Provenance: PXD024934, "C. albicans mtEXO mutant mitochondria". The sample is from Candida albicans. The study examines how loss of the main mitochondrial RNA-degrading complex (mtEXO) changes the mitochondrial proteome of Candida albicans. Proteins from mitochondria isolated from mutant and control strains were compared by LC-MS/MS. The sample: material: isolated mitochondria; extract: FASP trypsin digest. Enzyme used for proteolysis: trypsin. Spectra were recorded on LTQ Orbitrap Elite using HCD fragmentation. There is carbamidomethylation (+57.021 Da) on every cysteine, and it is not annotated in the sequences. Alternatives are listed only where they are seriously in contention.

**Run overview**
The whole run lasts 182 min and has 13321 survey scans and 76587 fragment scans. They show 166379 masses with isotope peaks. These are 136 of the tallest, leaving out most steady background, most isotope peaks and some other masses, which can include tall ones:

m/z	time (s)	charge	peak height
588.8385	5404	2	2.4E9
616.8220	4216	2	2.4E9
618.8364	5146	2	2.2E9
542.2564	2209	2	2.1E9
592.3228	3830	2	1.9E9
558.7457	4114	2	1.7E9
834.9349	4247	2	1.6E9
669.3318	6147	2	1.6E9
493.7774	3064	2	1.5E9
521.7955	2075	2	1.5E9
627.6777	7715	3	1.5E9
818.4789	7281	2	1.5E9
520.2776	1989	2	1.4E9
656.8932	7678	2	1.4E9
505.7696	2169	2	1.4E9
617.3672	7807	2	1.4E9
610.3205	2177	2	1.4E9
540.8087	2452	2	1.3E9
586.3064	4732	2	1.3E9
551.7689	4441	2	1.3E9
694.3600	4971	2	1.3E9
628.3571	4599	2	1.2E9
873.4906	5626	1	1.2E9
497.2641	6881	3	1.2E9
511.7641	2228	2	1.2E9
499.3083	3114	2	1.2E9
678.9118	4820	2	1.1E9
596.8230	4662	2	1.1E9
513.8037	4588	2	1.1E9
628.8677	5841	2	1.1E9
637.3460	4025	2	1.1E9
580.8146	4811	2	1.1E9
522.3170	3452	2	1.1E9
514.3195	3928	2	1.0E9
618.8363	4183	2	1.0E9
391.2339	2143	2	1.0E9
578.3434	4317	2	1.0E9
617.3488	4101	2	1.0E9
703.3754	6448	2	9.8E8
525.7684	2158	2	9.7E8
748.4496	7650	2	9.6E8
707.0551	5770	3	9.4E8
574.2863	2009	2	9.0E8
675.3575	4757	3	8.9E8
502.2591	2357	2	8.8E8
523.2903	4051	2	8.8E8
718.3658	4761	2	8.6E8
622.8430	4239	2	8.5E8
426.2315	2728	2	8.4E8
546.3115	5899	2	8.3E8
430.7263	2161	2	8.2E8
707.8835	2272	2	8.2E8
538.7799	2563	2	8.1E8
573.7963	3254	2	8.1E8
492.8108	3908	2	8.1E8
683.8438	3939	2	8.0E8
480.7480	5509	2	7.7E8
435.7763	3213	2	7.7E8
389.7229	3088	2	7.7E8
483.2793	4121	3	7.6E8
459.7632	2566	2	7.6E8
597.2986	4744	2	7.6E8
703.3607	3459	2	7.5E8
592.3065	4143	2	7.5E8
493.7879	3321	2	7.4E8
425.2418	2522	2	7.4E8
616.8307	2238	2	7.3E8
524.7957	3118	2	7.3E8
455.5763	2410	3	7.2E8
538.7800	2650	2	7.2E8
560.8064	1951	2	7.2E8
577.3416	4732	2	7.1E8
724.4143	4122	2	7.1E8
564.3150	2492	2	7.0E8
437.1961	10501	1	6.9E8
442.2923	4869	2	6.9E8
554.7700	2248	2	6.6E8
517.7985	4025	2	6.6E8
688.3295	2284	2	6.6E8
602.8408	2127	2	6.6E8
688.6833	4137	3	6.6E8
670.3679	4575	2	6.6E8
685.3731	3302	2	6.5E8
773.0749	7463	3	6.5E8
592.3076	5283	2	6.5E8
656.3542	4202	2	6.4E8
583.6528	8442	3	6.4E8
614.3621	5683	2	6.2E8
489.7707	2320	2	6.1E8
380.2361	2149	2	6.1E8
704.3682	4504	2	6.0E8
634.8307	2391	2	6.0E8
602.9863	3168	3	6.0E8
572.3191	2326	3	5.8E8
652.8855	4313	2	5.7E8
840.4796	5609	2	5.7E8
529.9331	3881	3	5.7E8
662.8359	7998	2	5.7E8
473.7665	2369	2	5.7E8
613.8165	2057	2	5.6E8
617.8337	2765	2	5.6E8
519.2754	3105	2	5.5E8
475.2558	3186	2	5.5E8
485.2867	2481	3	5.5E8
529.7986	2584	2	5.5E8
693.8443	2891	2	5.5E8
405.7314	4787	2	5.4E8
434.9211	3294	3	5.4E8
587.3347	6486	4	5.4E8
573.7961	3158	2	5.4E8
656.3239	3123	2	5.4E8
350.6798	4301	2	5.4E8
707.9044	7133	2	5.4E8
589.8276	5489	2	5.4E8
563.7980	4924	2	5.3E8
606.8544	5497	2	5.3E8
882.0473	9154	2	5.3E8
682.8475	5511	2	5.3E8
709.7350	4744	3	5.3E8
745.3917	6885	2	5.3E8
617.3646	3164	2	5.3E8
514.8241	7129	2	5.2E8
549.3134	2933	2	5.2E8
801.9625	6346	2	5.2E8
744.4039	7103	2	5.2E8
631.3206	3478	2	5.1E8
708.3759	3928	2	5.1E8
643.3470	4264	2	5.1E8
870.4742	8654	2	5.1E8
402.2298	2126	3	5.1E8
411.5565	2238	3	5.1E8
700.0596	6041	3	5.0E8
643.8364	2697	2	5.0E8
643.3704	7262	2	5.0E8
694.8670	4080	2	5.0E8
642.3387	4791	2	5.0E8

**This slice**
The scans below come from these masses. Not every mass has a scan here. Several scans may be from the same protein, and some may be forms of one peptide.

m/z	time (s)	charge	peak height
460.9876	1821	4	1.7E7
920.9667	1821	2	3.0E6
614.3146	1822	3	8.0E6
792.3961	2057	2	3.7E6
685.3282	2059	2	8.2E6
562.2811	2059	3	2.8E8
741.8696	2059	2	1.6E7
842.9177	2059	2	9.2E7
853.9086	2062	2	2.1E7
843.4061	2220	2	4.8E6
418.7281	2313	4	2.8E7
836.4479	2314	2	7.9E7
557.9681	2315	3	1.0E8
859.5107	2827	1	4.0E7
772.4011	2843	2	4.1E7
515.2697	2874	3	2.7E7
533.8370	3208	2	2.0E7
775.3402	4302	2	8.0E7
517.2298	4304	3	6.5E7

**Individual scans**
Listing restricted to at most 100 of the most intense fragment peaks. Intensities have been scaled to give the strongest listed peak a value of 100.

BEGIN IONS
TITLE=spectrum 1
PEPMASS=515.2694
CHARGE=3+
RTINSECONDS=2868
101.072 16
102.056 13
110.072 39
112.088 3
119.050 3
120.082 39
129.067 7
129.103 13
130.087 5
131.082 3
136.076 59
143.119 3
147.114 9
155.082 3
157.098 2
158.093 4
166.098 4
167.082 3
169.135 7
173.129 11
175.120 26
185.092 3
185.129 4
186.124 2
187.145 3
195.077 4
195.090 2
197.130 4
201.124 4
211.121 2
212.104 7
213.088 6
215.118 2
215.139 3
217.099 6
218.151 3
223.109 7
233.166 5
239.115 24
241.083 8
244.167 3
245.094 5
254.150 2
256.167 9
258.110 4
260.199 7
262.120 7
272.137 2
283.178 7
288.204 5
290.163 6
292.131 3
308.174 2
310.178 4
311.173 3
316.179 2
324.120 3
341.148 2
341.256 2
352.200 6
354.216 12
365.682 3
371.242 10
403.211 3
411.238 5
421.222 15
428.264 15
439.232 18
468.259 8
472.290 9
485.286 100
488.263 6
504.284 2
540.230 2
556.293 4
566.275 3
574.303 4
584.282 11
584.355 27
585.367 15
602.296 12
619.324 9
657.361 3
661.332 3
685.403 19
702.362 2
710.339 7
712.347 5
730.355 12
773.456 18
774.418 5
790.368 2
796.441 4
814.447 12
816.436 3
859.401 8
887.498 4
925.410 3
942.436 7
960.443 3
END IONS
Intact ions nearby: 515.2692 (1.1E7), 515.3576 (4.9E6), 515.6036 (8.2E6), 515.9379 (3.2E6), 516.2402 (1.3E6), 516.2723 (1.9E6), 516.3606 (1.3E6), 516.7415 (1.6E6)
First choice: HTLSYQETVGGPVR (very strong)
Source protein: Succinate dehydrogenase [ubiquinone] flavoprotein subunit, mitochondrial (SDH12, Q5A1E8)
Fragment matches: y1 = 175.120, y3 = 371.242, y3++ = 186.124, y4 = 428.264, y5 = 485.286, y6 = 584.355, y7 = 685.403, y8 = 814.447, b2 = 239.115, b3 = 352.200, b4 = 439.232, b5 = 602.296, b6 = 730.355, b6++ = 365.682, b7 = 859.401, b8 = 960.443, y1-NH3 = 158.093, y3-NH3 = 354.216, y4-NH3 = 411.238, y5-NH3 = 468.259, y8-H2O = 796.441, b4-H2O = 421.222, b5-H2O = 584.282, b6-H2O = 712.347, b8-H2O = 942.436, a2 = 211.121, a5 = 574.303, a6 = 702.362, int(VG-CO) = 129.103, int(GP) = 155.082, int(VG) = 157.098, int(PV-CO) = 169.135, int(LS-CO) = 173.129, int(TL-CO) = 187.145, int(PV) = 197.130, int(LS) = 201.124, int(GGP) = 212.104, int(TL) = 215.139, int(GPV) = 254.150, int(QE) = 258.110, int(YQ) = 292.131, int(VGGP) = 311.173, imm Q = 101.072, imm E = 102.056, imm H = 110.072, imm R-NH3 = 112.088, imm Y = 136.076

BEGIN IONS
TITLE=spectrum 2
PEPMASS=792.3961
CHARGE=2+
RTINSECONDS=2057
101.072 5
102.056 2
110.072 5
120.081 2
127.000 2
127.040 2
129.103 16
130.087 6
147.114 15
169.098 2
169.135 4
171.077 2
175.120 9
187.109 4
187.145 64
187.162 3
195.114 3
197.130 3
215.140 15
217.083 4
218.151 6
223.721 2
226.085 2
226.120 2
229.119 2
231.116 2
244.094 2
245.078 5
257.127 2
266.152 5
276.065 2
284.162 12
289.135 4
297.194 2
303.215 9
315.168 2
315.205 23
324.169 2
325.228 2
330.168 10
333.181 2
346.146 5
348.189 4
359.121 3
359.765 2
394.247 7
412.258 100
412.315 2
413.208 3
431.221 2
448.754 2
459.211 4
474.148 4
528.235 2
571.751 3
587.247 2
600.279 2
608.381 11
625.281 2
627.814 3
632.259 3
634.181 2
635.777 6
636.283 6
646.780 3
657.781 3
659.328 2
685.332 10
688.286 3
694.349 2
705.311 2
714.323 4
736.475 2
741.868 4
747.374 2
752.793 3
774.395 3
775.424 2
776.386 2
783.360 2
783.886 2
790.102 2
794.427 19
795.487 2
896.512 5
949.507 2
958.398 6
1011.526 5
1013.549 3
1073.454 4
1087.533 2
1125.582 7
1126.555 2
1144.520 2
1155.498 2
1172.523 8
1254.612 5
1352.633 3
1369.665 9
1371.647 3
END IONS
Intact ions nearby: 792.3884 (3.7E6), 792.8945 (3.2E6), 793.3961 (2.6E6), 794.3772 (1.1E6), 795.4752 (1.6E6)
First choice: TLDENDCKPVPPAK (very strong)
Source protein: Succinate dehydrogenase [ubiquinone] flavoprotein subunit, mitochondrial (SDH12, Q5A1E8)
Fragment matches: y1 = 147.114, y2 = 218.151, y3 = 315.205, y4 = 412.258, y6 = 608.381, y7 = 736.475, y8 = 896.512, y8++ = 448.754, y9 = 1011.526, y10 = 1125.582, y11 = 1254.612, y11++ = 627.814, y12 = 1369.665, y12++ = 685.332, y13++ = 741.868, b2 = 215.140, b3 = 330.168, b4 = 459.211, b6 = 688.286, b9 = 1073.454, b10 = 1172.523, y1-H2O = 129.103, y1-NH3 = 130.087, y3-H2O = 297.194, y4-H2O = 394.247, y12-NH3 = 1352.633, b2-H2O = 197.130, b8-H2O = 958.398, b9-H2O++ = 528.235, b10-NH3 = 1155.498, a2 = 187.145, parent-NH3++ = 783.886, int(PA) = 169.098, int(PP) = 195.114, int(DE-CO) = 217.083, int(EN-H2O) = 226.085, int(LD) = 229.119, int(EN) = 244.094, int(DE) = 245.078, int(PPA) = 266.152, int(DC) = 276.065, int(CK) = 289.135, int(KPV) = 325.228, int(DEN) = 359.121, int(DEND) = 474.148, imm E = 102.056

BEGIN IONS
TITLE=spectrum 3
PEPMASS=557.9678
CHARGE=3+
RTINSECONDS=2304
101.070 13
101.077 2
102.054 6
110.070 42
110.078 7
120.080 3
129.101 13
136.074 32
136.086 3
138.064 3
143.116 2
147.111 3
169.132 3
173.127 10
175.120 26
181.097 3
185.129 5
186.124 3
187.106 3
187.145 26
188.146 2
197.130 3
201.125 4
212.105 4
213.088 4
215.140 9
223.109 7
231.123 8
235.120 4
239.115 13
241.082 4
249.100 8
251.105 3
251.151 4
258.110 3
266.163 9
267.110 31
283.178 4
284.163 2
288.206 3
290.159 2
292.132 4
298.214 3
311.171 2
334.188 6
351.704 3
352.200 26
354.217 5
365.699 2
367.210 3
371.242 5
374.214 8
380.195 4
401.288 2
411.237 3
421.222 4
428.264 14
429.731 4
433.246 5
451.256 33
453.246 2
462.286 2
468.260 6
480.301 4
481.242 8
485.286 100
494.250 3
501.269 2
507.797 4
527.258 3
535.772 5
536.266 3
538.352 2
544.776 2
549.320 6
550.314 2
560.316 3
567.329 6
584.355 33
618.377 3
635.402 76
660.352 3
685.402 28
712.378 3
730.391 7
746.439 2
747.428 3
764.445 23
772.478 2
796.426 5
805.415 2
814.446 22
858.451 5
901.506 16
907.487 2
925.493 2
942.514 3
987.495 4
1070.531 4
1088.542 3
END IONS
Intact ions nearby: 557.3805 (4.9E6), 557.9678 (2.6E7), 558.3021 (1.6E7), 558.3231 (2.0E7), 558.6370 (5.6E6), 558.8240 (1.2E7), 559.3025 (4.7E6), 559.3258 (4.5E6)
Compared with scan 1, this peptide measures about 128.10 Da heavier. Shared peaks include scan 1's y1, y3, y3++, y4, y5, y6, y7 and y8. Moved by the same mass, divided by the ion's charge: scan 1's b2 to 367.210 (b3 here), b4 to 567.329 (b5 here), b5 to 730.391 (b6 here), b6 to 858.451 (b7 here), b6++ to 429.731 (b7++ here).
First choice: KHTLSYQETVGGPVR (very strong)
Source protein: Succinate dehydrogenase [ubiquinone] flavoprotein subunit, mitochondrial (SDH12, Q5A1E8)
Fragment matches: y1 = 175.120, y3 = 371.242, y3++ = 186.124, y4 = 428.264, y5 = 485.286, y6 = 584.355, y7 = 685.402, y8 = 814.446, y9 = 942.514, b2 = 266.163, b3 = 367.210, b5 = 567.329, b6 = 730.391, b6++ = 365.699, b7 = 858.451, b7++ = 429.731, b8 = 987.495, b8++ = 494.250, b9 = 1088.542, b9++ = 544.776, y3-NH3 = 354.217, y4-NH3 = 411.237, y5-NH3 = 468.260, b4-H2O = 462.286, b5-H2O = 549.320, b6-H2O = 712.378, b9-H2O = 1070.531, b9-H2O++ = 535.772, b9-NH3++ = 536.266, int(PV) = 197.130, int(LS) = 201.125, int(GGP) = 212.105, int(SY-CO) = 223.109, int(HT) = 239.115, int(SY) = 251.105, int(QE) = 258.110, int(YQ) = 292.132, int(VGGP) = 311.171, imm Q = 101.070, imm H = 110.070, imm Y = 136.074
Further peaks fit a co-eluting peptide: TLHEPHILR, charge 2, m/z 558.32; its peaks: b2 = 215.140, y2 = 288.206, b3 = 352.200, y3 = 401.288, b4 = 481.242, y4 = 538.352, y5 = 635.402, y6 = 764.445, y7 = 901.506

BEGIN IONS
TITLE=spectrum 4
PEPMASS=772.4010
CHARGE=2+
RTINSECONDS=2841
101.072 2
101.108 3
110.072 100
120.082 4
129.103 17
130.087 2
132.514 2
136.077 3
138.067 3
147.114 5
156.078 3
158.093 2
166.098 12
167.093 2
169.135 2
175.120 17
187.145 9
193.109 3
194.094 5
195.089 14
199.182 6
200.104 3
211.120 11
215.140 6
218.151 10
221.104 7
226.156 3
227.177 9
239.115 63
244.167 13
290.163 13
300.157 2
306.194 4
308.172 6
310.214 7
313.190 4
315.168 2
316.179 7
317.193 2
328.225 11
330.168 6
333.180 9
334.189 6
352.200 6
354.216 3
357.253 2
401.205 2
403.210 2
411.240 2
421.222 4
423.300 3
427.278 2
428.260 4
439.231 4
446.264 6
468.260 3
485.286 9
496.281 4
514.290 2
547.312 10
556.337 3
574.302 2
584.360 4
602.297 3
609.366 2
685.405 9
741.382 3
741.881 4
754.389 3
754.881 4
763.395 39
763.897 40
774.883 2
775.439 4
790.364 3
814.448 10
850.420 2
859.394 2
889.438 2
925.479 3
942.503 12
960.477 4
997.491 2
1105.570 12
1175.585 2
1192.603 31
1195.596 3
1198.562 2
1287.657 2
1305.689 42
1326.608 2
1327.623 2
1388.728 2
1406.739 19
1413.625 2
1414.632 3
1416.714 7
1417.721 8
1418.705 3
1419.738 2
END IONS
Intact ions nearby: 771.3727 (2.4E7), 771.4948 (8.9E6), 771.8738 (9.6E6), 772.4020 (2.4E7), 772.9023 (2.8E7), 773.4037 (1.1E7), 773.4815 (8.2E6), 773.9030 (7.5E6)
The same neutral mass as scan 1, in a different charge state and at about the same time. Recurring here: that scan's b5, b7, y1, y4, y5, y6, y7 and y8.
First choice: HTLSYQETVGGPVR (very strong)
Source protein: Succinate dehydrogenase [ubiquinone] flavoprotein subunit, mitochondrial (SDH12, Q5A1E8)
Fragment matches: y1 = 175.120, y4 = 428.260, y5 = 485.286, y6 = 584.360, y7 = 685.405, y8 = 814.448, y9 = 942.503, y10 = 1105.570, y11 = 1192.603, y12 = 1305.689, y13 = 1406.739, b2 = 239.115, b3 = 352.200, b4 = 439.231, b5 = 602.297, b7 = 859.394, y1-NH3 = 158.093, y3-NH3 = 354.216, y4-NH3 = 411.240, y5-NH3 = 468.260, y9-NH3 = 925.479, y11-NH3 = 1175.585, y13-H2O = 1388.728, b2-H2O = 221.104, b3-H2O = 334.189, b4-H2O = 421.222, a2 = 211.120, a5 = 574.302, parent-H2O++ = 763.395, parent-NH3++ = 763.897, int(TL-CO) = 187.145, int(TL) = 215.140, int(TVGG) = 315.168, int(ETV) = 330.168, imm Q = 101.072, imm H = 110.072, imm Y = 136.077

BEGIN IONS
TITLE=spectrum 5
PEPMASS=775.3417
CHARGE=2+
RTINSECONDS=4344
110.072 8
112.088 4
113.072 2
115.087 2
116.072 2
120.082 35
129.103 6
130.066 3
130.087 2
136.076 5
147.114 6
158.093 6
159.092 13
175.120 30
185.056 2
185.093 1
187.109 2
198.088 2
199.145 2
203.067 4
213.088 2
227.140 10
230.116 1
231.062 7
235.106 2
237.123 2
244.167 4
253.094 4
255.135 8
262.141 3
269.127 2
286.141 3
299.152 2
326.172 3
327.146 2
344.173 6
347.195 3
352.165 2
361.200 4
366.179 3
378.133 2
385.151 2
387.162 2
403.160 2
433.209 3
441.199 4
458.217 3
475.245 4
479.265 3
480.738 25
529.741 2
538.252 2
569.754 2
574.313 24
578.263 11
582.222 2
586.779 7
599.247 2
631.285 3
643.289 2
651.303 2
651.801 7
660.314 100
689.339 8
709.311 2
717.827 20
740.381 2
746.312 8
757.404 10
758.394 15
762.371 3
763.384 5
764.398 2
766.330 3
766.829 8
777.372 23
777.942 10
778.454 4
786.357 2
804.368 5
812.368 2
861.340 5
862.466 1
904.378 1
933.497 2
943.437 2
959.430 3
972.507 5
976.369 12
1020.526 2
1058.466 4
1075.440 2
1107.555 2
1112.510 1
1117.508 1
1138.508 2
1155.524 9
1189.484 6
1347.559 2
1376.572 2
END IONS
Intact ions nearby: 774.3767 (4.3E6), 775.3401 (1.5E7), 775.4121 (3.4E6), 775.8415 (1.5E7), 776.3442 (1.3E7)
First choice: DDFPDRDDVNWR (very strong)
Source protein: Succinate dehydrogenase [ubiquinone] flavoprotein subunit, mitochondrial (SDH12, Q5A1E8)
Fragment matches: y1 = 175.120, y2 = 361.200, y3 = 475.245, y4 = 574.313, y5 = 689.339, y6 = 804.368, y7++ = 480.738, y8++ = 538.252, y9++ = 586.779, y10++ = 660.314, y11++ = 717.827, b2 = 231.062, b3 = 378.133, b6 = 746.312, b7 = 861.340, b8 = 976.369, b9 = 1075.440, b10 = 1189.484, y1-NH3 = 158.093, y2-NH3 = 344.173, y3-NH3 = 458.217, y6-H2O = 786.357, y7-NH3 = 943.437, y8-NH3 = 1058.466, y8-NH3++ = 529.741, y9-NH3 = 1155.524, y9-NH3++ = 578.263, y10-H2O++ = 651.303, y10-NH3++ = 651.801, y11-NH3++ = 709.311, a2 = 203.067, parent-H2O++ = 766.330, parent-NH3++ = 766.829, int(PD-CO) = 185.093, int(PD) = 213.088, int(DRD) = 387.162, int(PDRDD) = 599.247, imm R-NH3 = 112.088, imm F = 120.082, imm W = 159.092
Further peaks fit a co-eluting peptide: HDLLVPLPSNTTDK, charge 2, m/z 775.42; its peaks: y1 = 147.114, b2 = 253.094, y2 = 262.141, b3 = 366.179, b4 = 479.265, y7 = 762.371, y9 = 972.507

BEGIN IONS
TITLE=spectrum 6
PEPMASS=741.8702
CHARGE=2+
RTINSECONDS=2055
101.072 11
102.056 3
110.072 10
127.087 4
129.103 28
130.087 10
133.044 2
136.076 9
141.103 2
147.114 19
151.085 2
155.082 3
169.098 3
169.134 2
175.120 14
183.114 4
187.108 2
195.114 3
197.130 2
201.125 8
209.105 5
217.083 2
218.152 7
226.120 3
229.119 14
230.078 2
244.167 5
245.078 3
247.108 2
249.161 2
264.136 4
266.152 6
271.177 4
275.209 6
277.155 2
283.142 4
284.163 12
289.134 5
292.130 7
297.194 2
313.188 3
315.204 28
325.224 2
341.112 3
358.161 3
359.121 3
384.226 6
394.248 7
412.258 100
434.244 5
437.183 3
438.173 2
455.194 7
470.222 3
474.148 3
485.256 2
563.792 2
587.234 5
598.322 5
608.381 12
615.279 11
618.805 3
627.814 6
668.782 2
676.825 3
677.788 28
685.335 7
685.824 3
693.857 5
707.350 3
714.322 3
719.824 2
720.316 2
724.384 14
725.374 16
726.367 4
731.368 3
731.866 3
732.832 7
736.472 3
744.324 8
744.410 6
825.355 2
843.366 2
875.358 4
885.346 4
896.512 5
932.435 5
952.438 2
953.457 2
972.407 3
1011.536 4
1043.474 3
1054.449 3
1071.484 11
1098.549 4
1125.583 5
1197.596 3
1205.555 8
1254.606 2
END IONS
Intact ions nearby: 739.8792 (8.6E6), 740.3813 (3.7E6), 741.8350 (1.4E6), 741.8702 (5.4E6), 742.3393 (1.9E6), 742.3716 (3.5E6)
Compared with scan 2, this peptide measures about 101.05 Da lighter. The peaks in common include that scan's y6, y7, y8, y9, y10, y11, y11++ and y12++. Moved by the same mass: that scan's b3 to 229.119 (b2 here), b4 to 358.161 (b3 here), b6 to 587.234 (b5 here), b9 to 972.407 (b8 here), b10 to 1071.484 (b9 here).
First choice: LDENDCKPVPPAK (very strong)
Source protein: Succinate dehydrogenase [ubiquinone] flavoprotein subunit, mitochondrial (SDH12, Q5A1E8)
Fragment matches: y1 = 147.114, y2 = 218.152, y3 = 315.204, y4 = 412.258, y6 = 608.381, y7 = 736.472, y8 = 896.512, y9 = 1011.536, y10 = 1125.583, y11 = 1254.606, y11++ = 627.814, y12++ = 685.335, b2 = 229.119, b3 = 358.161, b5 = 587.234, b7 = 875.358, b8 = 972.407, b9 = 1071.484, y1-H2O = 129.103, y1-NH3 = 130.087, y3-H2O = 297.194, y4-H2O = 394.248, y11-H2O++ = 618.805, y12-NH3++ = 676.825, b9-NH3 = 1054.449, a2 = 201.125, int(PPA) = 266.152, int(KPV) = 325.224, int(DEN-H2O) = 341.112, int(DEN) = 359.121, int(DEND) = 474.148, int(CKPV) = 485.256, imm E = 102.056, imm C(cam) = 133.044

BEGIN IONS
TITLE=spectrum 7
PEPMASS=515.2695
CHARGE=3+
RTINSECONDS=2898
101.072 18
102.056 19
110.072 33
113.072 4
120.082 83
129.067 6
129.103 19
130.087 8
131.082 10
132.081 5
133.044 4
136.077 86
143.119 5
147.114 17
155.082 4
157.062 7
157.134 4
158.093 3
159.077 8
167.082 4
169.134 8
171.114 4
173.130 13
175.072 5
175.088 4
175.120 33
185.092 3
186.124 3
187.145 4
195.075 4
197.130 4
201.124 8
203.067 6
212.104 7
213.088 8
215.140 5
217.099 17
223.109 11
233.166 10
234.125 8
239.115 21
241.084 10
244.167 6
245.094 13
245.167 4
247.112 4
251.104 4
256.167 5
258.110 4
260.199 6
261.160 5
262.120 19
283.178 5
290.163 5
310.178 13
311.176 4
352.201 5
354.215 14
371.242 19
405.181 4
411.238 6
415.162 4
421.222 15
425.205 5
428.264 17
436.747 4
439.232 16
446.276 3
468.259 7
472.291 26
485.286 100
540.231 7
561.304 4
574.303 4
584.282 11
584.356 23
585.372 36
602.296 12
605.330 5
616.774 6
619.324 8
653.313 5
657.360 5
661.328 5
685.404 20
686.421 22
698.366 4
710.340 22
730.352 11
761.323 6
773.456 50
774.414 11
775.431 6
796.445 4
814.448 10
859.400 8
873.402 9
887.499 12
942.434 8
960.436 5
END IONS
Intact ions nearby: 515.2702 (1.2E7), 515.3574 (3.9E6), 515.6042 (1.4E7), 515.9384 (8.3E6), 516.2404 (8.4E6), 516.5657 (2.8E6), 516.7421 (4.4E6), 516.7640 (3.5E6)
Same precursor as scan 1. Shared peaks include scan 1's y1, y3, y3++, y4, y5, y6, y7 and y8.
First choice: HTLSYQETVGGPVR (very strong)
Source protein: Succinate dehydrogenase [ubiquinone] flavoprotein subunit, mitochondrial (SDH12, Q5A1E8)
Fragment matches: y1 = 175.120, y3 = 371.242, y3++ = 186.124, y4 = 428.264, y5 = 485.286, y6 = 584.356, y7 = 685.404, y8 = 814.448, b2 = 239.115, b3 = 352.201, b4 = 439.232, b5 = 602.296, b6 = 730.352, b7 = 859.400, y1-NH3 = 158.093, y3-NH3 = 354.215, y4-NH3 = 411.238, y5-NH3 = 468.259, b4-H2O = 421.222, b5-H2O = 584.282, b8-H2O = 942.434, a5 = 574.303, int(GP) = 155.082, int(PV-CO) = 169.134, int(LS-CO) = 173.130, int(TL-CO) = 187.145, int(PV) = 197.130, int(LS) = 201.124, int(GGP) = 212.104, int(TL) = 215.140, int(SY-CO) = 223.109, int(SY) = 251.104, int(QE) = 258.110, imm Q = 101.072, imm E = 102.056, imm H = 110.072, imm Y = 136.077

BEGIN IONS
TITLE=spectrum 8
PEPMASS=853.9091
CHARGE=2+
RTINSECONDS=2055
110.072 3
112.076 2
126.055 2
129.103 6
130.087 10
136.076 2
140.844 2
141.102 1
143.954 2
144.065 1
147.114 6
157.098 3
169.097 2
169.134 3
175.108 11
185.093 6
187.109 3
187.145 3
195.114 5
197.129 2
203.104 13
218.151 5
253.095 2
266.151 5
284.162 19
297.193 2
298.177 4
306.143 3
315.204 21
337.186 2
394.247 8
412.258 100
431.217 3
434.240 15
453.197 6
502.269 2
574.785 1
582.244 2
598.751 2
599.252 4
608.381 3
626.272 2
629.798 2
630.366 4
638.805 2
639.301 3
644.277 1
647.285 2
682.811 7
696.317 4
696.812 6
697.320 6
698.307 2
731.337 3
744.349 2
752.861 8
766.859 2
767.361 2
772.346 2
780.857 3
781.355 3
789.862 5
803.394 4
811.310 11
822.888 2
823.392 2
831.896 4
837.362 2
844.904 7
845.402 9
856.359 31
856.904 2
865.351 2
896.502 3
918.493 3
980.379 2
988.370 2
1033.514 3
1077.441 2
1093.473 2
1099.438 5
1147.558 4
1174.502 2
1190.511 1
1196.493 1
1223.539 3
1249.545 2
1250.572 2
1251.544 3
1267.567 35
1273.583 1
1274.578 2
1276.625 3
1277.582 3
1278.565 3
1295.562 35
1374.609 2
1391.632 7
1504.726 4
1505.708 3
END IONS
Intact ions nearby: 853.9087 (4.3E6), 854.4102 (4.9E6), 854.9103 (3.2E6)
Against scan 2, this peptide measures about 123.03 Da heavier. The peaks in common include scan 2's y1, y2, y3, y4, y6 and y8. Shifted by that mass, divided by the ion's charge: scan 2's b6 to 811.310 (b7 here), b9 to 1196.493 (b10 here), b10 to 1295.562 (b11 here), y13++ to 803.394 (y14++ here).
First choice: TTLDENDCKPVPPAK and a sodium ion in place of a proton (+21.982 Da), position not fixed by the fragments (strong)
Source protein: Succinate dehydrogenase [ubiquinone] flavoprotein subunit, mitochondrial (SDH12, Q5A1E8)
Fragment matches: y1 = 147.114, y2 = 218.151, y3 = 315.204, y4 = 412.258, y6 = 608.381, y8 = 896.502, y9 = 1033.514, y10 = 1147.558, y11++ = 638.805, y12 = 1391.632, y12++ = 696.317, y13 = 1504.726, y13++ = 752.861, y14++ = 803.394, b2 = 203.104, b4 = 431.217, b7 = 811.310, b9 = 1099.438, b10 = 1196.493, b10++ = 598.751, b11 = 1295.562, b12++ = 696.812, b14++ = 780.857, y1-H2O = 129.103, y1-NH3 = 130.087, y3-H2O = 297.193, y4-H2O = 394.247, y11-H2O++ = 629.798, y13-NH3++ = 744.349, b2-H2O = 185.093, b3-H2O = 298.177, b12-H2O = 1374.609, b14-NH3++ = 772.346, a2 = 175.108, a11 = 1267.567, parent-H2O++ = 844.904, parent-NH3++ = 845.402, int(PA-CO) = 141.102, int(PA) = 169.097, int(PV-CO) = 169.134, int(PP) = 195.114, int(PV) = 197.129, int(PPA) = 266.151, y11++ isotope = 639.301, b12++ isotope = 697.320, b14++ isotope = 781.355

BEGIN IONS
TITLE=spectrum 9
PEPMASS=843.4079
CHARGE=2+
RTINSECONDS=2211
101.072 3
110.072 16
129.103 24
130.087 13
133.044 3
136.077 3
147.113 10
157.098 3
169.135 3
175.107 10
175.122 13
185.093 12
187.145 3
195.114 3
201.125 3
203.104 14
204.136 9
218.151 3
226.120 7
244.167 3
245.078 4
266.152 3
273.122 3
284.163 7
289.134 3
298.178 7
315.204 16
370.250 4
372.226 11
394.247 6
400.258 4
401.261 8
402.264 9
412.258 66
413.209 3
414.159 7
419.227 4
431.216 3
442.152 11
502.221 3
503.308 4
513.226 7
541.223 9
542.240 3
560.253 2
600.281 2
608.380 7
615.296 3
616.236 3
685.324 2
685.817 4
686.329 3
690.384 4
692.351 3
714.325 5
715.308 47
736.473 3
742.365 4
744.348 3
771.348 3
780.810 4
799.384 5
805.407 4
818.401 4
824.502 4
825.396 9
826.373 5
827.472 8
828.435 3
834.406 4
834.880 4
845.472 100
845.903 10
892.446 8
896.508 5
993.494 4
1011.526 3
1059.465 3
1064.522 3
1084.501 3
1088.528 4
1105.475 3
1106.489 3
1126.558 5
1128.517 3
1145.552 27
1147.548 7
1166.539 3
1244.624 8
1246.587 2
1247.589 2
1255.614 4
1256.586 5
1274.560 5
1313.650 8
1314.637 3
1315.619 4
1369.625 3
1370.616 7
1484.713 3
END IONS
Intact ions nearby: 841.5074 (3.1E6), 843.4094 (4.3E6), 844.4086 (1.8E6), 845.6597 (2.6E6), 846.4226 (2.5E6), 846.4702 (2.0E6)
Compared with scan 8, the neutral mass is about 21.00 Da lighter. The peaks in common include scan 8's b2, b4, y1, y2, y3, y4, y6 and y8. Moved by the same mass, divided by the ion's charge: scan 8's b11 to 1274.560, y10 to 1126.558, y12 to 1370.616, y12++ to 685.817, y13++ to 742.365.
First choice: TTLDEN[Deamidated]DCKPVPPAK (very strong)
Source protein: Succinate dehydrogenase [ubiquinone] flavoprotein subunit, mitochondrial (SDH12, Q5A1E8)
Fragment matches: y1 = 147.113, y2 = 218.151, y3 = 315.204, y4 = 412.258, y6 = 608.380, y7 = 736.473, y8 = 896.508, y9 = 1011.526, y10 = 1126.558, y11 = 1255.614, y12 = 1370.616, y12++ = 685.817, y13++ = 742.365, b2 = 203.104, b4 = 431.216, b5 = 560.253, b11 = 1274.560, y1-H2O = 129.103, y1-NH3 = 130.087, y2-NH3 = 201.125, y4-H2O = 394.247, b2-H2O = 185.093, b3-H2O = 298.178, b4-H2O = 413.209, b5-H2O = 542.240, a2 = 175.107, parent-H2O++ = 834.406, int(PPA) = 266.152, imm C(cam) = 133.044

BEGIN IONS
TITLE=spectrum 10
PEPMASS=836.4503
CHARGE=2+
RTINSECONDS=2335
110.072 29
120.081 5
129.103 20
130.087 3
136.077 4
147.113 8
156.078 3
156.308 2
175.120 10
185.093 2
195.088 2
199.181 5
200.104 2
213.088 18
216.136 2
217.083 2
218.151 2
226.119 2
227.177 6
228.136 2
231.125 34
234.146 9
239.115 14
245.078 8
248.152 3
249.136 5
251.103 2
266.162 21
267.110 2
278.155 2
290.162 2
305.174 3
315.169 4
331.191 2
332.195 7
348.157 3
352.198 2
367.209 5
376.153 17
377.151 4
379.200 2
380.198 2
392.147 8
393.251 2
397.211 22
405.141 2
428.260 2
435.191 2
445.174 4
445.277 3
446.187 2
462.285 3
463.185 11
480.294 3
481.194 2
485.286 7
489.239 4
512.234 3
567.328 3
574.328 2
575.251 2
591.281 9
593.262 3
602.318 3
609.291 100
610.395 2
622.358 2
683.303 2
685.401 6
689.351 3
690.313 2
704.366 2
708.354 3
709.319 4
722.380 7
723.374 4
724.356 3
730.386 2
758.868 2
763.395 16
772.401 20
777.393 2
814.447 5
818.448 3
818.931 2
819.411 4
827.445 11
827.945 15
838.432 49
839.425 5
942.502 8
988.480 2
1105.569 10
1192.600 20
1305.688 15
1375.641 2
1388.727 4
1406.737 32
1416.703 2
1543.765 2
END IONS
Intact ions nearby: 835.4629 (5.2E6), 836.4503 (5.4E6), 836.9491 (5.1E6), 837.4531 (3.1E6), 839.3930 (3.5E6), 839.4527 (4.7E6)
Same neutral mass as scan 3, at another charge. The peaks in common include that scan's b5, b6, y1, y4, y5, y7, y8 and y9.
First choice: KHTLSYQETVGGPVR (very strong)
Source protein: Succinate dehydrogenase [ubiquinone] flavoprotein subunit, mitochondrial (SDH12, Q5A1E8)
Fragment matches: y1 = 175.120, y4 = 428.260, y5 = 485.286, y7 = 685.401, y8 = 814.447, y9 = 942.502, y10 = 1105.569, y11 = 1192.600, y12 = 1305.688, y13 = 1406.737, y14++ = 772.401, b2 = 266.162, b3 = 367.209, b4 = 480.294, b5 = 567.328, b6 = 730.386, y13-H2O = 1388.727, y14-H2O++ = 763.395, b2-H2O = 248.152, b2-NH3 = 249.136, b4-H2O = 462.285, parent-H2O++ = 827.445, int(TVGG) = 315.169, int(HTL) = 352.198, imm H = 110.072, imm Y = 136.077, parent-H2O++ isotope = 827.945

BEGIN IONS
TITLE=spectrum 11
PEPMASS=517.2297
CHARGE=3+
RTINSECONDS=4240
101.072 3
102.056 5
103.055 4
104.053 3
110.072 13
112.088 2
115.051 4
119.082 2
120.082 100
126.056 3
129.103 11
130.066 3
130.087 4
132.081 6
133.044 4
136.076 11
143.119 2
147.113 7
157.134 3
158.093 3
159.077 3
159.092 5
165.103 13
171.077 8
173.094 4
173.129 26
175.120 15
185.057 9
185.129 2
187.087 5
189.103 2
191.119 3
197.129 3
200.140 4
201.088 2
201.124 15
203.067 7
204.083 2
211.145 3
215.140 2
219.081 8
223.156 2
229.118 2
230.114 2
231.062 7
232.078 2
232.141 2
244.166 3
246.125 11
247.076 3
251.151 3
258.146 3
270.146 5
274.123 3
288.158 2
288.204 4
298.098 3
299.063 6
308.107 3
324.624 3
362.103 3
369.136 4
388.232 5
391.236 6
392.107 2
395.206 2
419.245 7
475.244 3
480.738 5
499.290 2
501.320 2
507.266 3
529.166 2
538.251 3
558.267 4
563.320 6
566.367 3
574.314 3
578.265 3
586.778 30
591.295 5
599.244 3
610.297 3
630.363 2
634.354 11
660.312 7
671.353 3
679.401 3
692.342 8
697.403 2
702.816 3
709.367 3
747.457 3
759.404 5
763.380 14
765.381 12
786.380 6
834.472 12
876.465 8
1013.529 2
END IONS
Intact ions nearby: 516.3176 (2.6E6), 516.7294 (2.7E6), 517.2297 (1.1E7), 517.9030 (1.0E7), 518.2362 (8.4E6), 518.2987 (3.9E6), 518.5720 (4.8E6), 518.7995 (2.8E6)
The same neutral mass as scan 5, in a different charge state, but 2 min earlier. Shared peaks include scan 5's b2, y1, y3, y4, y7++, y8++, y9++ and y10++.
First choice: DDFPDRDDVNWR (very strong)
Source protein: Succinate dehydrogenase [ubiquinone] flavoprotein subunit, mitochondrial (SDH12, Q5A1E8)
Fragment matches: y1 = 175.120, y3 = 475.244, y4 = 574.314, y7++ = 480.738, y8++ = 538.251, y9++ = 586.778, y10++ = 660.312, b2 = 231.062, y1-NH3 = 158.093, y9-NH3++ = 578.265, a2 = 203.067, int(PDRDD) = 599.244, imm R-NH3 = 112.088, imm F = 120.082, imm W = 159.092
Further peaks fit a co-eluting peptide: FCACHLATGDMLR, charge 3, m/z 517.90; its peaks: y2 = 288.204, b2 = 308.107, y3 = 419.245, y5 = 591.295, y6 = 692.342, y7 = 763.380, y8 = 876.465, y9 = 1013.529

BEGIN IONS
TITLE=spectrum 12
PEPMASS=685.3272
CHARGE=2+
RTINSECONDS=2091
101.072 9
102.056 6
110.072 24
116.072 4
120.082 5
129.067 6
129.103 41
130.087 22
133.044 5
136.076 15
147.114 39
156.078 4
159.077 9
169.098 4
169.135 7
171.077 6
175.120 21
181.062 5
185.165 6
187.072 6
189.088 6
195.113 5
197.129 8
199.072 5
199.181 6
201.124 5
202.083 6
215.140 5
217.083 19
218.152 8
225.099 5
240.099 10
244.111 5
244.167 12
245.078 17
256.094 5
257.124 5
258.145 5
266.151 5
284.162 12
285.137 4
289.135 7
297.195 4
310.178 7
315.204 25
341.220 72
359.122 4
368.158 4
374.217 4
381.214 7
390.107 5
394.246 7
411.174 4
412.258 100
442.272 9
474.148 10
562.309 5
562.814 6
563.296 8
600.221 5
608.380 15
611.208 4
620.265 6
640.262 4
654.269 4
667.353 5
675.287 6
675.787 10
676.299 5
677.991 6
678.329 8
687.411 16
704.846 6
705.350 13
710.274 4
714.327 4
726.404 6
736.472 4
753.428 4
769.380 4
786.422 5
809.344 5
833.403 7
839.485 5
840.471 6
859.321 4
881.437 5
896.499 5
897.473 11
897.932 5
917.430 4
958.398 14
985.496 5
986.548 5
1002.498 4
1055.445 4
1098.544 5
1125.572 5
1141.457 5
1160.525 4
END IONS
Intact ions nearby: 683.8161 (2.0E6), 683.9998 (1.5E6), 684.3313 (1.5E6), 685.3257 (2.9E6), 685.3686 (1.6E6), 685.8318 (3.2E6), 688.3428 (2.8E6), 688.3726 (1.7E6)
Compared with scan 6, this peptide measures about 113.09 Da lighter. The two peak together, so the shorter may have broken off the longer in the ion source. The peaks in common include scan 6's y1, y2, y3, y4, y6, y7, y8 and y10. Shifted by that mass: that scan's b3 to 245.078 (b2 here), b5 to 474.148 (b4 here), b8 to 859.321 (b7 here), b9 to 958.398 (b8 here).
First choice: DENDCKPVPPAK (very strong)
Source protein: Succinate dehydrogenase [ubiquinone] flavoprotein subunit, mitochondrial (SDH12, Q5A1E8)
Fragment matches: y1 = 147.114, y2 = 218.152, y3 = 315.204, y4 = 412.258, y6 = 608.380, y7 = 736.472, y8 = 896.499, y10 = 1125.572, y10++ = 563.296, b2 = 245.078, b3 = 359.122, b4 = 474.148, b7 = 859.321, b8 = 958.398, b9 = 1055.445, y1-H2O = 129.103, y1-NH3 = 130.087, y2-NH3 = 201.124, y3-H2O = 297.195, y4-H2O = 394.246, a2 = 217.083, int(PPA) = 266.151, int(NDC) = 390.107, imm E = 102.056, imm C(cam) = 133.044

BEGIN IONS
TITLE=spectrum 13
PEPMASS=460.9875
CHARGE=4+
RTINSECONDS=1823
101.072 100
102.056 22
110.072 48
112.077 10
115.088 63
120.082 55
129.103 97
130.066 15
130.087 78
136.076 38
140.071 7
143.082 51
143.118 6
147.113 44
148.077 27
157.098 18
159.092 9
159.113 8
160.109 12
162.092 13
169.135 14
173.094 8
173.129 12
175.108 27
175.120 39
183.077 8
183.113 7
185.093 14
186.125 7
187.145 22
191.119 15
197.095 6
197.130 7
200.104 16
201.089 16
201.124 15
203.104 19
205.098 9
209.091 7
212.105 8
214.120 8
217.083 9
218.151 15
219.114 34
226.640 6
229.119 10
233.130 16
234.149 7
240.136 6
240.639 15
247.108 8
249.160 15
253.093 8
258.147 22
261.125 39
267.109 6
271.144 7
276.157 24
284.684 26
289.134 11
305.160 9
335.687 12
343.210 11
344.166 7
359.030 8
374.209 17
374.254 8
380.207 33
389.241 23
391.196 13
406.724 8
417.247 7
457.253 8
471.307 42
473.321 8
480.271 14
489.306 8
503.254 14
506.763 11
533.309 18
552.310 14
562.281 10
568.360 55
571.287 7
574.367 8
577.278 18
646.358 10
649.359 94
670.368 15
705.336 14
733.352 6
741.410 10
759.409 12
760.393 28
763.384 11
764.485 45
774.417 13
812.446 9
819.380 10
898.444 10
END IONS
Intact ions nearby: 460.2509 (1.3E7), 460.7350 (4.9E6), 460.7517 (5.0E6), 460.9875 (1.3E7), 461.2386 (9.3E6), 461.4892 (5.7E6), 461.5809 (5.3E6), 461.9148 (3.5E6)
First choice: TTLDENDCKPVPPAKR (strong)
Source protein: Succinate dehydrogenase [ubiquinone] flavoprotein subunit, mitochondrial (SDH12, Q5A1E8)
Fragment matches: y1 = 175.120, y3 = 374.254, y4 = 471.307, y5 = 568.360, y5++ = 284.684, y7 = 764.485, y13++ = 763.384, b2 = 203.104, b2-H2O = 185.093, a2 = 175.108, imm E = 102.056
Further peaks fit a co-eluting peptide: VNQWTDR, charge 2, m/z 459.73; its peaks: b2 = 214.120, y3 = 391.196, y4 = 577.278, y5 = 705.336, y6 = 819.380

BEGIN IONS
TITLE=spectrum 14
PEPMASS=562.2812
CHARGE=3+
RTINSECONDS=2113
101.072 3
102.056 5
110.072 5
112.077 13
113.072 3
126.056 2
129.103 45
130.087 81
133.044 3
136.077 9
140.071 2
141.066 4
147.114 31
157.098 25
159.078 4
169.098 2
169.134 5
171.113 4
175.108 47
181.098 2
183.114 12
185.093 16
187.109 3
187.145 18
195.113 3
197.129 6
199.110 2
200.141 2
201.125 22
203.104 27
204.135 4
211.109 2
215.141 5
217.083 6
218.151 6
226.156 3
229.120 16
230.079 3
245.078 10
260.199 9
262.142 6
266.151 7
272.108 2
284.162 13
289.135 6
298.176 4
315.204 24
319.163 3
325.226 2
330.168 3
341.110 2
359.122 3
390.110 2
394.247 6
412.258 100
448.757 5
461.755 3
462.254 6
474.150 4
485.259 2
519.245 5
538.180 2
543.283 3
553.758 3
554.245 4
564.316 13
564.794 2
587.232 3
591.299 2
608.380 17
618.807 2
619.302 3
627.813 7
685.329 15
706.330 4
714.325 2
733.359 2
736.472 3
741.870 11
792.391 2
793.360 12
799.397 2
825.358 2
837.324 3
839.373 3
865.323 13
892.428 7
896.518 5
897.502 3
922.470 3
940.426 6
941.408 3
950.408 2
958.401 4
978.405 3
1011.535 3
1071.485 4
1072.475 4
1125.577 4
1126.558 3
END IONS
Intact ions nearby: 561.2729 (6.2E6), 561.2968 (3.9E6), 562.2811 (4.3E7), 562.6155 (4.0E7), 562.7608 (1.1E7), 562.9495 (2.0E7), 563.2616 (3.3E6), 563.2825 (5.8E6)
Against scan 9, the neutral mass is about 0.98 Da lighter. The peaks in common include scan 9's b2, y1, y2, y3, y4, y6, y7 and y9. Shifted by that mass, divided by the ion's charge: scan 9's y10 to 1125.577, y12++ to 685.329, y13++ to 741.870.
First choice: TTLDENDCKPVPPAK (very strong)
Source protein: Succinate dehydrogenase [ubiquinone] flavoprotein subunit, mitochondrial (SDH12, Q5A1E8)
Fragment matches: y1 = 147.114, y2 = 218.151, y3 = 315.204, y4 = 412.258, y6 = 608.380, y7 = 736.472, y8++ = 448.757, y9 = 1011.535, y10 = 1125.577, y11++ = 627.813, y12++ = 685.329, y13++ = 741.870, y14++ = 792.391, b2 = 203.104, y1-H2O = 129.103, y1-NH3 = 130.087, y2-H2O = 200.141, y2-NH3 = 201.125, y4-H2O = 394.247, y11-H2O++ = 618.807, y11-NH3++ = 619.302, y13-NH3++ = 733.359, b2-H2O = 185.093, b3-H2O = 298.176, a2 = 175.108, int(PA) = 169.098, int(PV-CO) = 169.134, int(TL-CO) = 187.145, int(PP) = 195.113, int(PV) = 197.129, int(TL) = 215.141, int(DE-CO) = 217.083, int(KP) = 226.156, int(ND) = 230.079, int(DE) = 245.078, int(PPA) = 266.151, int(CK) = 289.135, int(KPV) = 325.226, int(TLD) = 330.168, int(DEN-H2O) = 341.110, int(DEN) = 359.122, int(NDC) = 390.110, int(DEND) = 474.150, int(CKPV) = 485.259, imm E = 102.056, imm C(cam) = 133.044
Further peaks fit a co-eluting peptide: EVVSDESIDK, charge 2, m/z 560.78; its peaks: b2 = 229.120, y2 = 262.142, y5 = 591.299, y6 = 706.330, y7 = 793.360, y8 = 892.428

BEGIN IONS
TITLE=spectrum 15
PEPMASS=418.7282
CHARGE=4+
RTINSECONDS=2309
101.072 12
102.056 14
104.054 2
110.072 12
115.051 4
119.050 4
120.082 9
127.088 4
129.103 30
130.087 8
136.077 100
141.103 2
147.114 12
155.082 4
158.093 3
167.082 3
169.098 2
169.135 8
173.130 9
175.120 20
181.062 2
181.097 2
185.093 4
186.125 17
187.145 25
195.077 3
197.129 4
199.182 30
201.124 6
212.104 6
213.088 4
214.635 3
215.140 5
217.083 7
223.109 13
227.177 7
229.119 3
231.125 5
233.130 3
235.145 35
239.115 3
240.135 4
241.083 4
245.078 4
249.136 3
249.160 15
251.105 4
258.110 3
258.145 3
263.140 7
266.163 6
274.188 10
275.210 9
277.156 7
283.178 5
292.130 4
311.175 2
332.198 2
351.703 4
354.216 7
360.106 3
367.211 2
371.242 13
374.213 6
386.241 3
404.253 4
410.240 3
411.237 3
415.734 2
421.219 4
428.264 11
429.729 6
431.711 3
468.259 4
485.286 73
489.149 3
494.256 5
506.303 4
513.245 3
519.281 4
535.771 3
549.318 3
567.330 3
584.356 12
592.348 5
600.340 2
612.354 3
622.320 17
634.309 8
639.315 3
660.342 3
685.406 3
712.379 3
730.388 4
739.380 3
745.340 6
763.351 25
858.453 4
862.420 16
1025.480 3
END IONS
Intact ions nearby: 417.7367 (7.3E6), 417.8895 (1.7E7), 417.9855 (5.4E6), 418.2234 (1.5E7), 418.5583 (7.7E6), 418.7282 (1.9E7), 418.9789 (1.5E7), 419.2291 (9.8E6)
Same neutral mass as scan 3, at another charge and at about the same time. The peaks in common include scan 3's b8++, y1, y3, y3++, y4, y5, y6 and y7.
First choice: KHTLSYQETVGGPVR (very strong)
Source protein: Succinate dehydrogenase [ubiquinone] flavoprotein subunit, mitochondrial (SDH12, Q5A1E8)
Fragment matches: y1 = 175.120, y2 = 274.188, y3 = 371.242, y3++ = 186.125, y4 = 428.264, y4++ = 214.635, y5 = 485.286, y6 = 584.356, y7 = 685.406, b2 = 266.163, b3 = 367.211, b5 = 567.330, b6 = 730.388, b7 = 858.453, b7++ = 429.729, b8++ = 494.256, y1-NH3 = 158.093, y3-NH3 = 354.216, y4-NH3 = 411.237, y5-NH3 = 468.259, b2-NH3 = 249.136, b5-H2O = 549.318, b6-H2O = 712.379, b7-NH3++ = 421.219, b9-H2O++ = 535.771, int(GG) = 115.051, int(GP-CO) = 127.088, int(GP) = 155.082, int(PV-CO) = 169.135, int(LS-CO) = 173.130, int(TL-CO) = 187.145, int(PV) = 197.129, int(LS) = 201.124, int(GGP) = 212.104, int(TL) = 215.140, int(SY-CO) = 223.109, int(HT) = 239.115, int(TVG-H2O) = 240.135, int(SY) = 251.105, int(QE) = 258.110, int(TVG) = 258.145, int(YQ) = 292.130, int(VGGP) = 311.175, imm Q = 101.072, imm E = 102.056, imm H = 110.072, imm Y = 136.077
Further peaks fit a co-eluting peptide: ILYVEDDEKK, charge 3, m/z 417.89; its peaks: y1 = 147.114, b2 = 227.177, y2 = 275.210, y3 = 404.253, y4 = 519.281, y5 = 634.309, y6 = 763.351, y7 = 862.420, y8 = 1025.480

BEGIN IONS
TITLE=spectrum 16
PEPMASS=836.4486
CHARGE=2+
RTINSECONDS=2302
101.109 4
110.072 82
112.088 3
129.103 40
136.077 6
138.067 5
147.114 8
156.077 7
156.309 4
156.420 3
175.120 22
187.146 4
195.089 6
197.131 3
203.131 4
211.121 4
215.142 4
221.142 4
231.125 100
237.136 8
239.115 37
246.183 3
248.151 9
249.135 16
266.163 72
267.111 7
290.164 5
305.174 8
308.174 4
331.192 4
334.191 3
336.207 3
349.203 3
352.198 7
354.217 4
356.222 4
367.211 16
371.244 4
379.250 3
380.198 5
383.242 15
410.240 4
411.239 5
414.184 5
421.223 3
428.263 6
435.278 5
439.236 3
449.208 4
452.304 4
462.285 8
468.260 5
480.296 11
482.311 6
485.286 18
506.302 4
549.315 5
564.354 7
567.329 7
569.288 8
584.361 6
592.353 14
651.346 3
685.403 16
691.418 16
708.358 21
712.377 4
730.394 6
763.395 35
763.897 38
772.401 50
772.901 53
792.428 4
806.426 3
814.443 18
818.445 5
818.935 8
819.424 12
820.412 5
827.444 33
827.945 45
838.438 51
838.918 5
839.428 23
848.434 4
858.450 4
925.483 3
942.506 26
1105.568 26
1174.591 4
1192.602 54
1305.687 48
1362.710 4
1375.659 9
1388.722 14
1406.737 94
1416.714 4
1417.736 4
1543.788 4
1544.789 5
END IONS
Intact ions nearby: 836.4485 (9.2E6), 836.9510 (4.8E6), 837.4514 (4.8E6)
Same neutral mass as scan 15, in a different charge state and at about the same time. The peaks in common include that scan's b5, b6, b7, y1, y3, y4, y5 and y7.
First choice: KHTLSYQETVGGPVR (very strong)
Source protein: Succinate dehydrogenase [ubiquinone] flavoprotein subunit, mitochondrial (SDH12, Q5A1E8)
Fragment matches: y1 = 175.120, y3 = 371.244, y4 = 428.263, y5 = 485.286, y7 = 685.403, y8 = 814.443, y9 = 942.506, y10 = 1105.568, y11 = 1192.602, y12 = 1305.687, y13 = 1406.737, y14 = 1543.788, y14++ = 772.401, b2 = 266.163, b3 = 367.211, b4 = 480.296, b5 = 567.329, b6 = 730.394, b7 = 858.450, y3-NH3 = 354.217, y4-NH3 = 411.239, y5-NH3 = 468.260, y9-NH3 = 925.483, y11-H2O = 1174.591, y13-H2O = 1388.722, y14-H2O++ = 763.395, b2-H2O = 248.151, b2-NH3 = 249.135, b3-H2O = 349.203, b4-H2O = 462.285, b5-H2O = 549.315, b6-H2O = 712.377, a1 = 101.109, a4 = 452.304, parent-H2O++ = 827.444, int(TL-CO) = 187.146, int(PV) = 197.131, int(HT-CO) = 211.121, int(TL) = 215.142, int(HT) = 239.115, int(HTL-H2O) = 334.191, int(HTL) = 352.198, imm H = 110.072, imm R-NH3 = 112.088, imm Y = 136.077, y14-H2O++ isotope = 763.897, y14++ isotope = 772.901, parent-H2O++ isotope = 827.945, y14 isotope = 1544.789

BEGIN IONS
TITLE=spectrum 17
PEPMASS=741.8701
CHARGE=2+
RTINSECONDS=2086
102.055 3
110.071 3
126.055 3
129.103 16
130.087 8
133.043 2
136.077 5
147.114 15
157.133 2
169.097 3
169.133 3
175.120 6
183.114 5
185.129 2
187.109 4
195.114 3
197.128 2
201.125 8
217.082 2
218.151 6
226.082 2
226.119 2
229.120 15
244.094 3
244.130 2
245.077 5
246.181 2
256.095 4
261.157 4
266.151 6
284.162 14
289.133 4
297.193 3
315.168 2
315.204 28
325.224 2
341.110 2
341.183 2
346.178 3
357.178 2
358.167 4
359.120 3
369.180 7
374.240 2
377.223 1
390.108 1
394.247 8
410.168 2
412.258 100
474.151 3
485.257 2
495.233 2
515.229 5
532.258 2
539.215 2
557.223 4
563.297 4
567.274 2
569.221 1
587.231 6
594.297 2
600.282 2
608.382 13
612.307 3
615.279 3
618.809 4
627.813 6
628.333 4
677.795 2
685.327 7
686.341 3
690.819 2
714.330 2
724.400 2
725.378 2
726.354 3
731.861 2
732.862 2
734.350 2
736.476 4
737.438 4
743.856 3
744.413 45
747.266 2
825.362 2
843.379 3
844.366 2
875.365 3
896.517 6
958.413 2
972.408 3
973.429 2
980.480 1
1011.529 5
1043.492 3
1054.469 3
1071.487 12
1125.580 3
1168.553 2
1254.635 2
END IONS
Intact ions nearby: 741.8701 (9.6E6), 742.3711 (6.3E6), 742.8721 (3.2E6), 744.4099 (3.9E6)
The same precursor as scan 6. Recurring here: scan 6's y4, y6, y7, y8, y9, y10, y11++ and y12++.
First choice: LDENDCKPVPPAK (very strong)
Source protein: Succinate dehydrogenase [ubiquinone] flavoprotein subunit, mitochondrial (SDH12, Q5A1E8)
Fragment matches: y1 = 147.114, y2 = 218.151, y3 = 315.204, y4 = 412.258, y6 = 608.382, y7 = 736.476, y8 = 896.517, y9 = 1011.529, y10 = 1125.580, y10++ = 563.297, y11 = 1254.635, y11++ = 627.813, y12++ = 685.327, b2 = 229.120, b3 = 358.167, b5 = 587.231, b6 = 747.266, b7 = 875.365, b8 = 972.408, b9 = 1071.487, b10 = 1168.553, y1-H2O = 129.103, y1-NH3 = 130.087, y3-H2O = 297.193, y4-H2O = 394.247, y11-H2O++ = 618.809, b5-H2O = 569.221, b9-NH3 = 1054.469, a2 = 201.125, a9 = 1043.492, parent-H2O++ = 732.862, int(PA) = 169.097, int(PV-CO) = 169.133, int(PP) = 195.114, int(PV) = 197.128, int(DE-CO) = 217.082, int(EN-H2O) = 226.082, int(EN) = 244.094, int(DE) = 245.077, int(PPA) = 266.151, int(CK) = 289.133, int(KPV) = 325.224, int(DEN-H2O) = 341.110, int(DEN) = 359.120, int(NDC) = 390.108, int(DEND) = 474.151, int(CKPV) = 485.257, imm E = 102.055, imm C(cam) = 133.043

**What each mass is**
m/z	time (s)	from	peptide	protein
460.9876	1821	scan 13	TTLDENDCKPVPPAKR	SDH12
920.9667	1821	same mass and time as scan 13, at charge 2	TTLDENDCKPVPPAKR	SDH12
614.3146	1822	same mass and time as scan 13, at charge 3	TTLDENDCKPVPPAKR	SDH12
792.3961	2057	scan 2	TLDENDCKPVPPAK	SDH12
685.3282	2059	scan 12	DENDCKPVPPAK	SDH12
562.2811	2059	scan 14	TTLDENDCKPVPPAK	SDH12
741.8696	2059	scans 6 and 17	LDENDCKPVPPAK	SDH12
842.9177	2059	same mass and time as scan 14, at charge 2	TTLDENDCKPVPPAK	SDH12
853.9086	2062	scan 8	TTLDENDCKPVPPAK and a sodium ion in place of a proton (+21.982 Da), position not fixed by the fragments	SDH12
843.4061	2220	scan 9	TTLDEN[Deamidated]DCKPVPPAK	SDH12
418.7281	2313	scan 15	KHTLSYQETVGGPVR	SDH12
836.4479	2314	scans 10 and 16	KHTLSYQETVGGPVR	SDH12
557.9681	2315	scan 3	KHTLSYQETVGGPVR	SDH12
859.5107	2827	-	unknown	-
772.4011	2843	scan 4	HTLSYQETVGGPVR	SDH12
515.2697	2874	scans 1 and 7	HTLSYQETVGGPVR	SDH12
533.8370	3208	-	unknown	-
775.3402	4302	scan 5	DDFPDRDDVNWR	SDH12
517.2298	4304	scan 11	DDFPDRDDVNWR	SDH12

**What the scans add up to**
- Scans 1, 2, 3, 4, 5, 6, 7, 8, 9, 10, 11, 12, 13, 14, 15, 16 and 17: 8 peptides of Succinate dehydrogenase [ubiquinone] flavoprotein subunit, mitochondrial (SDH12, Q5A1E8). These scans cover residues 589-615 and 624-639 of its 641 residues.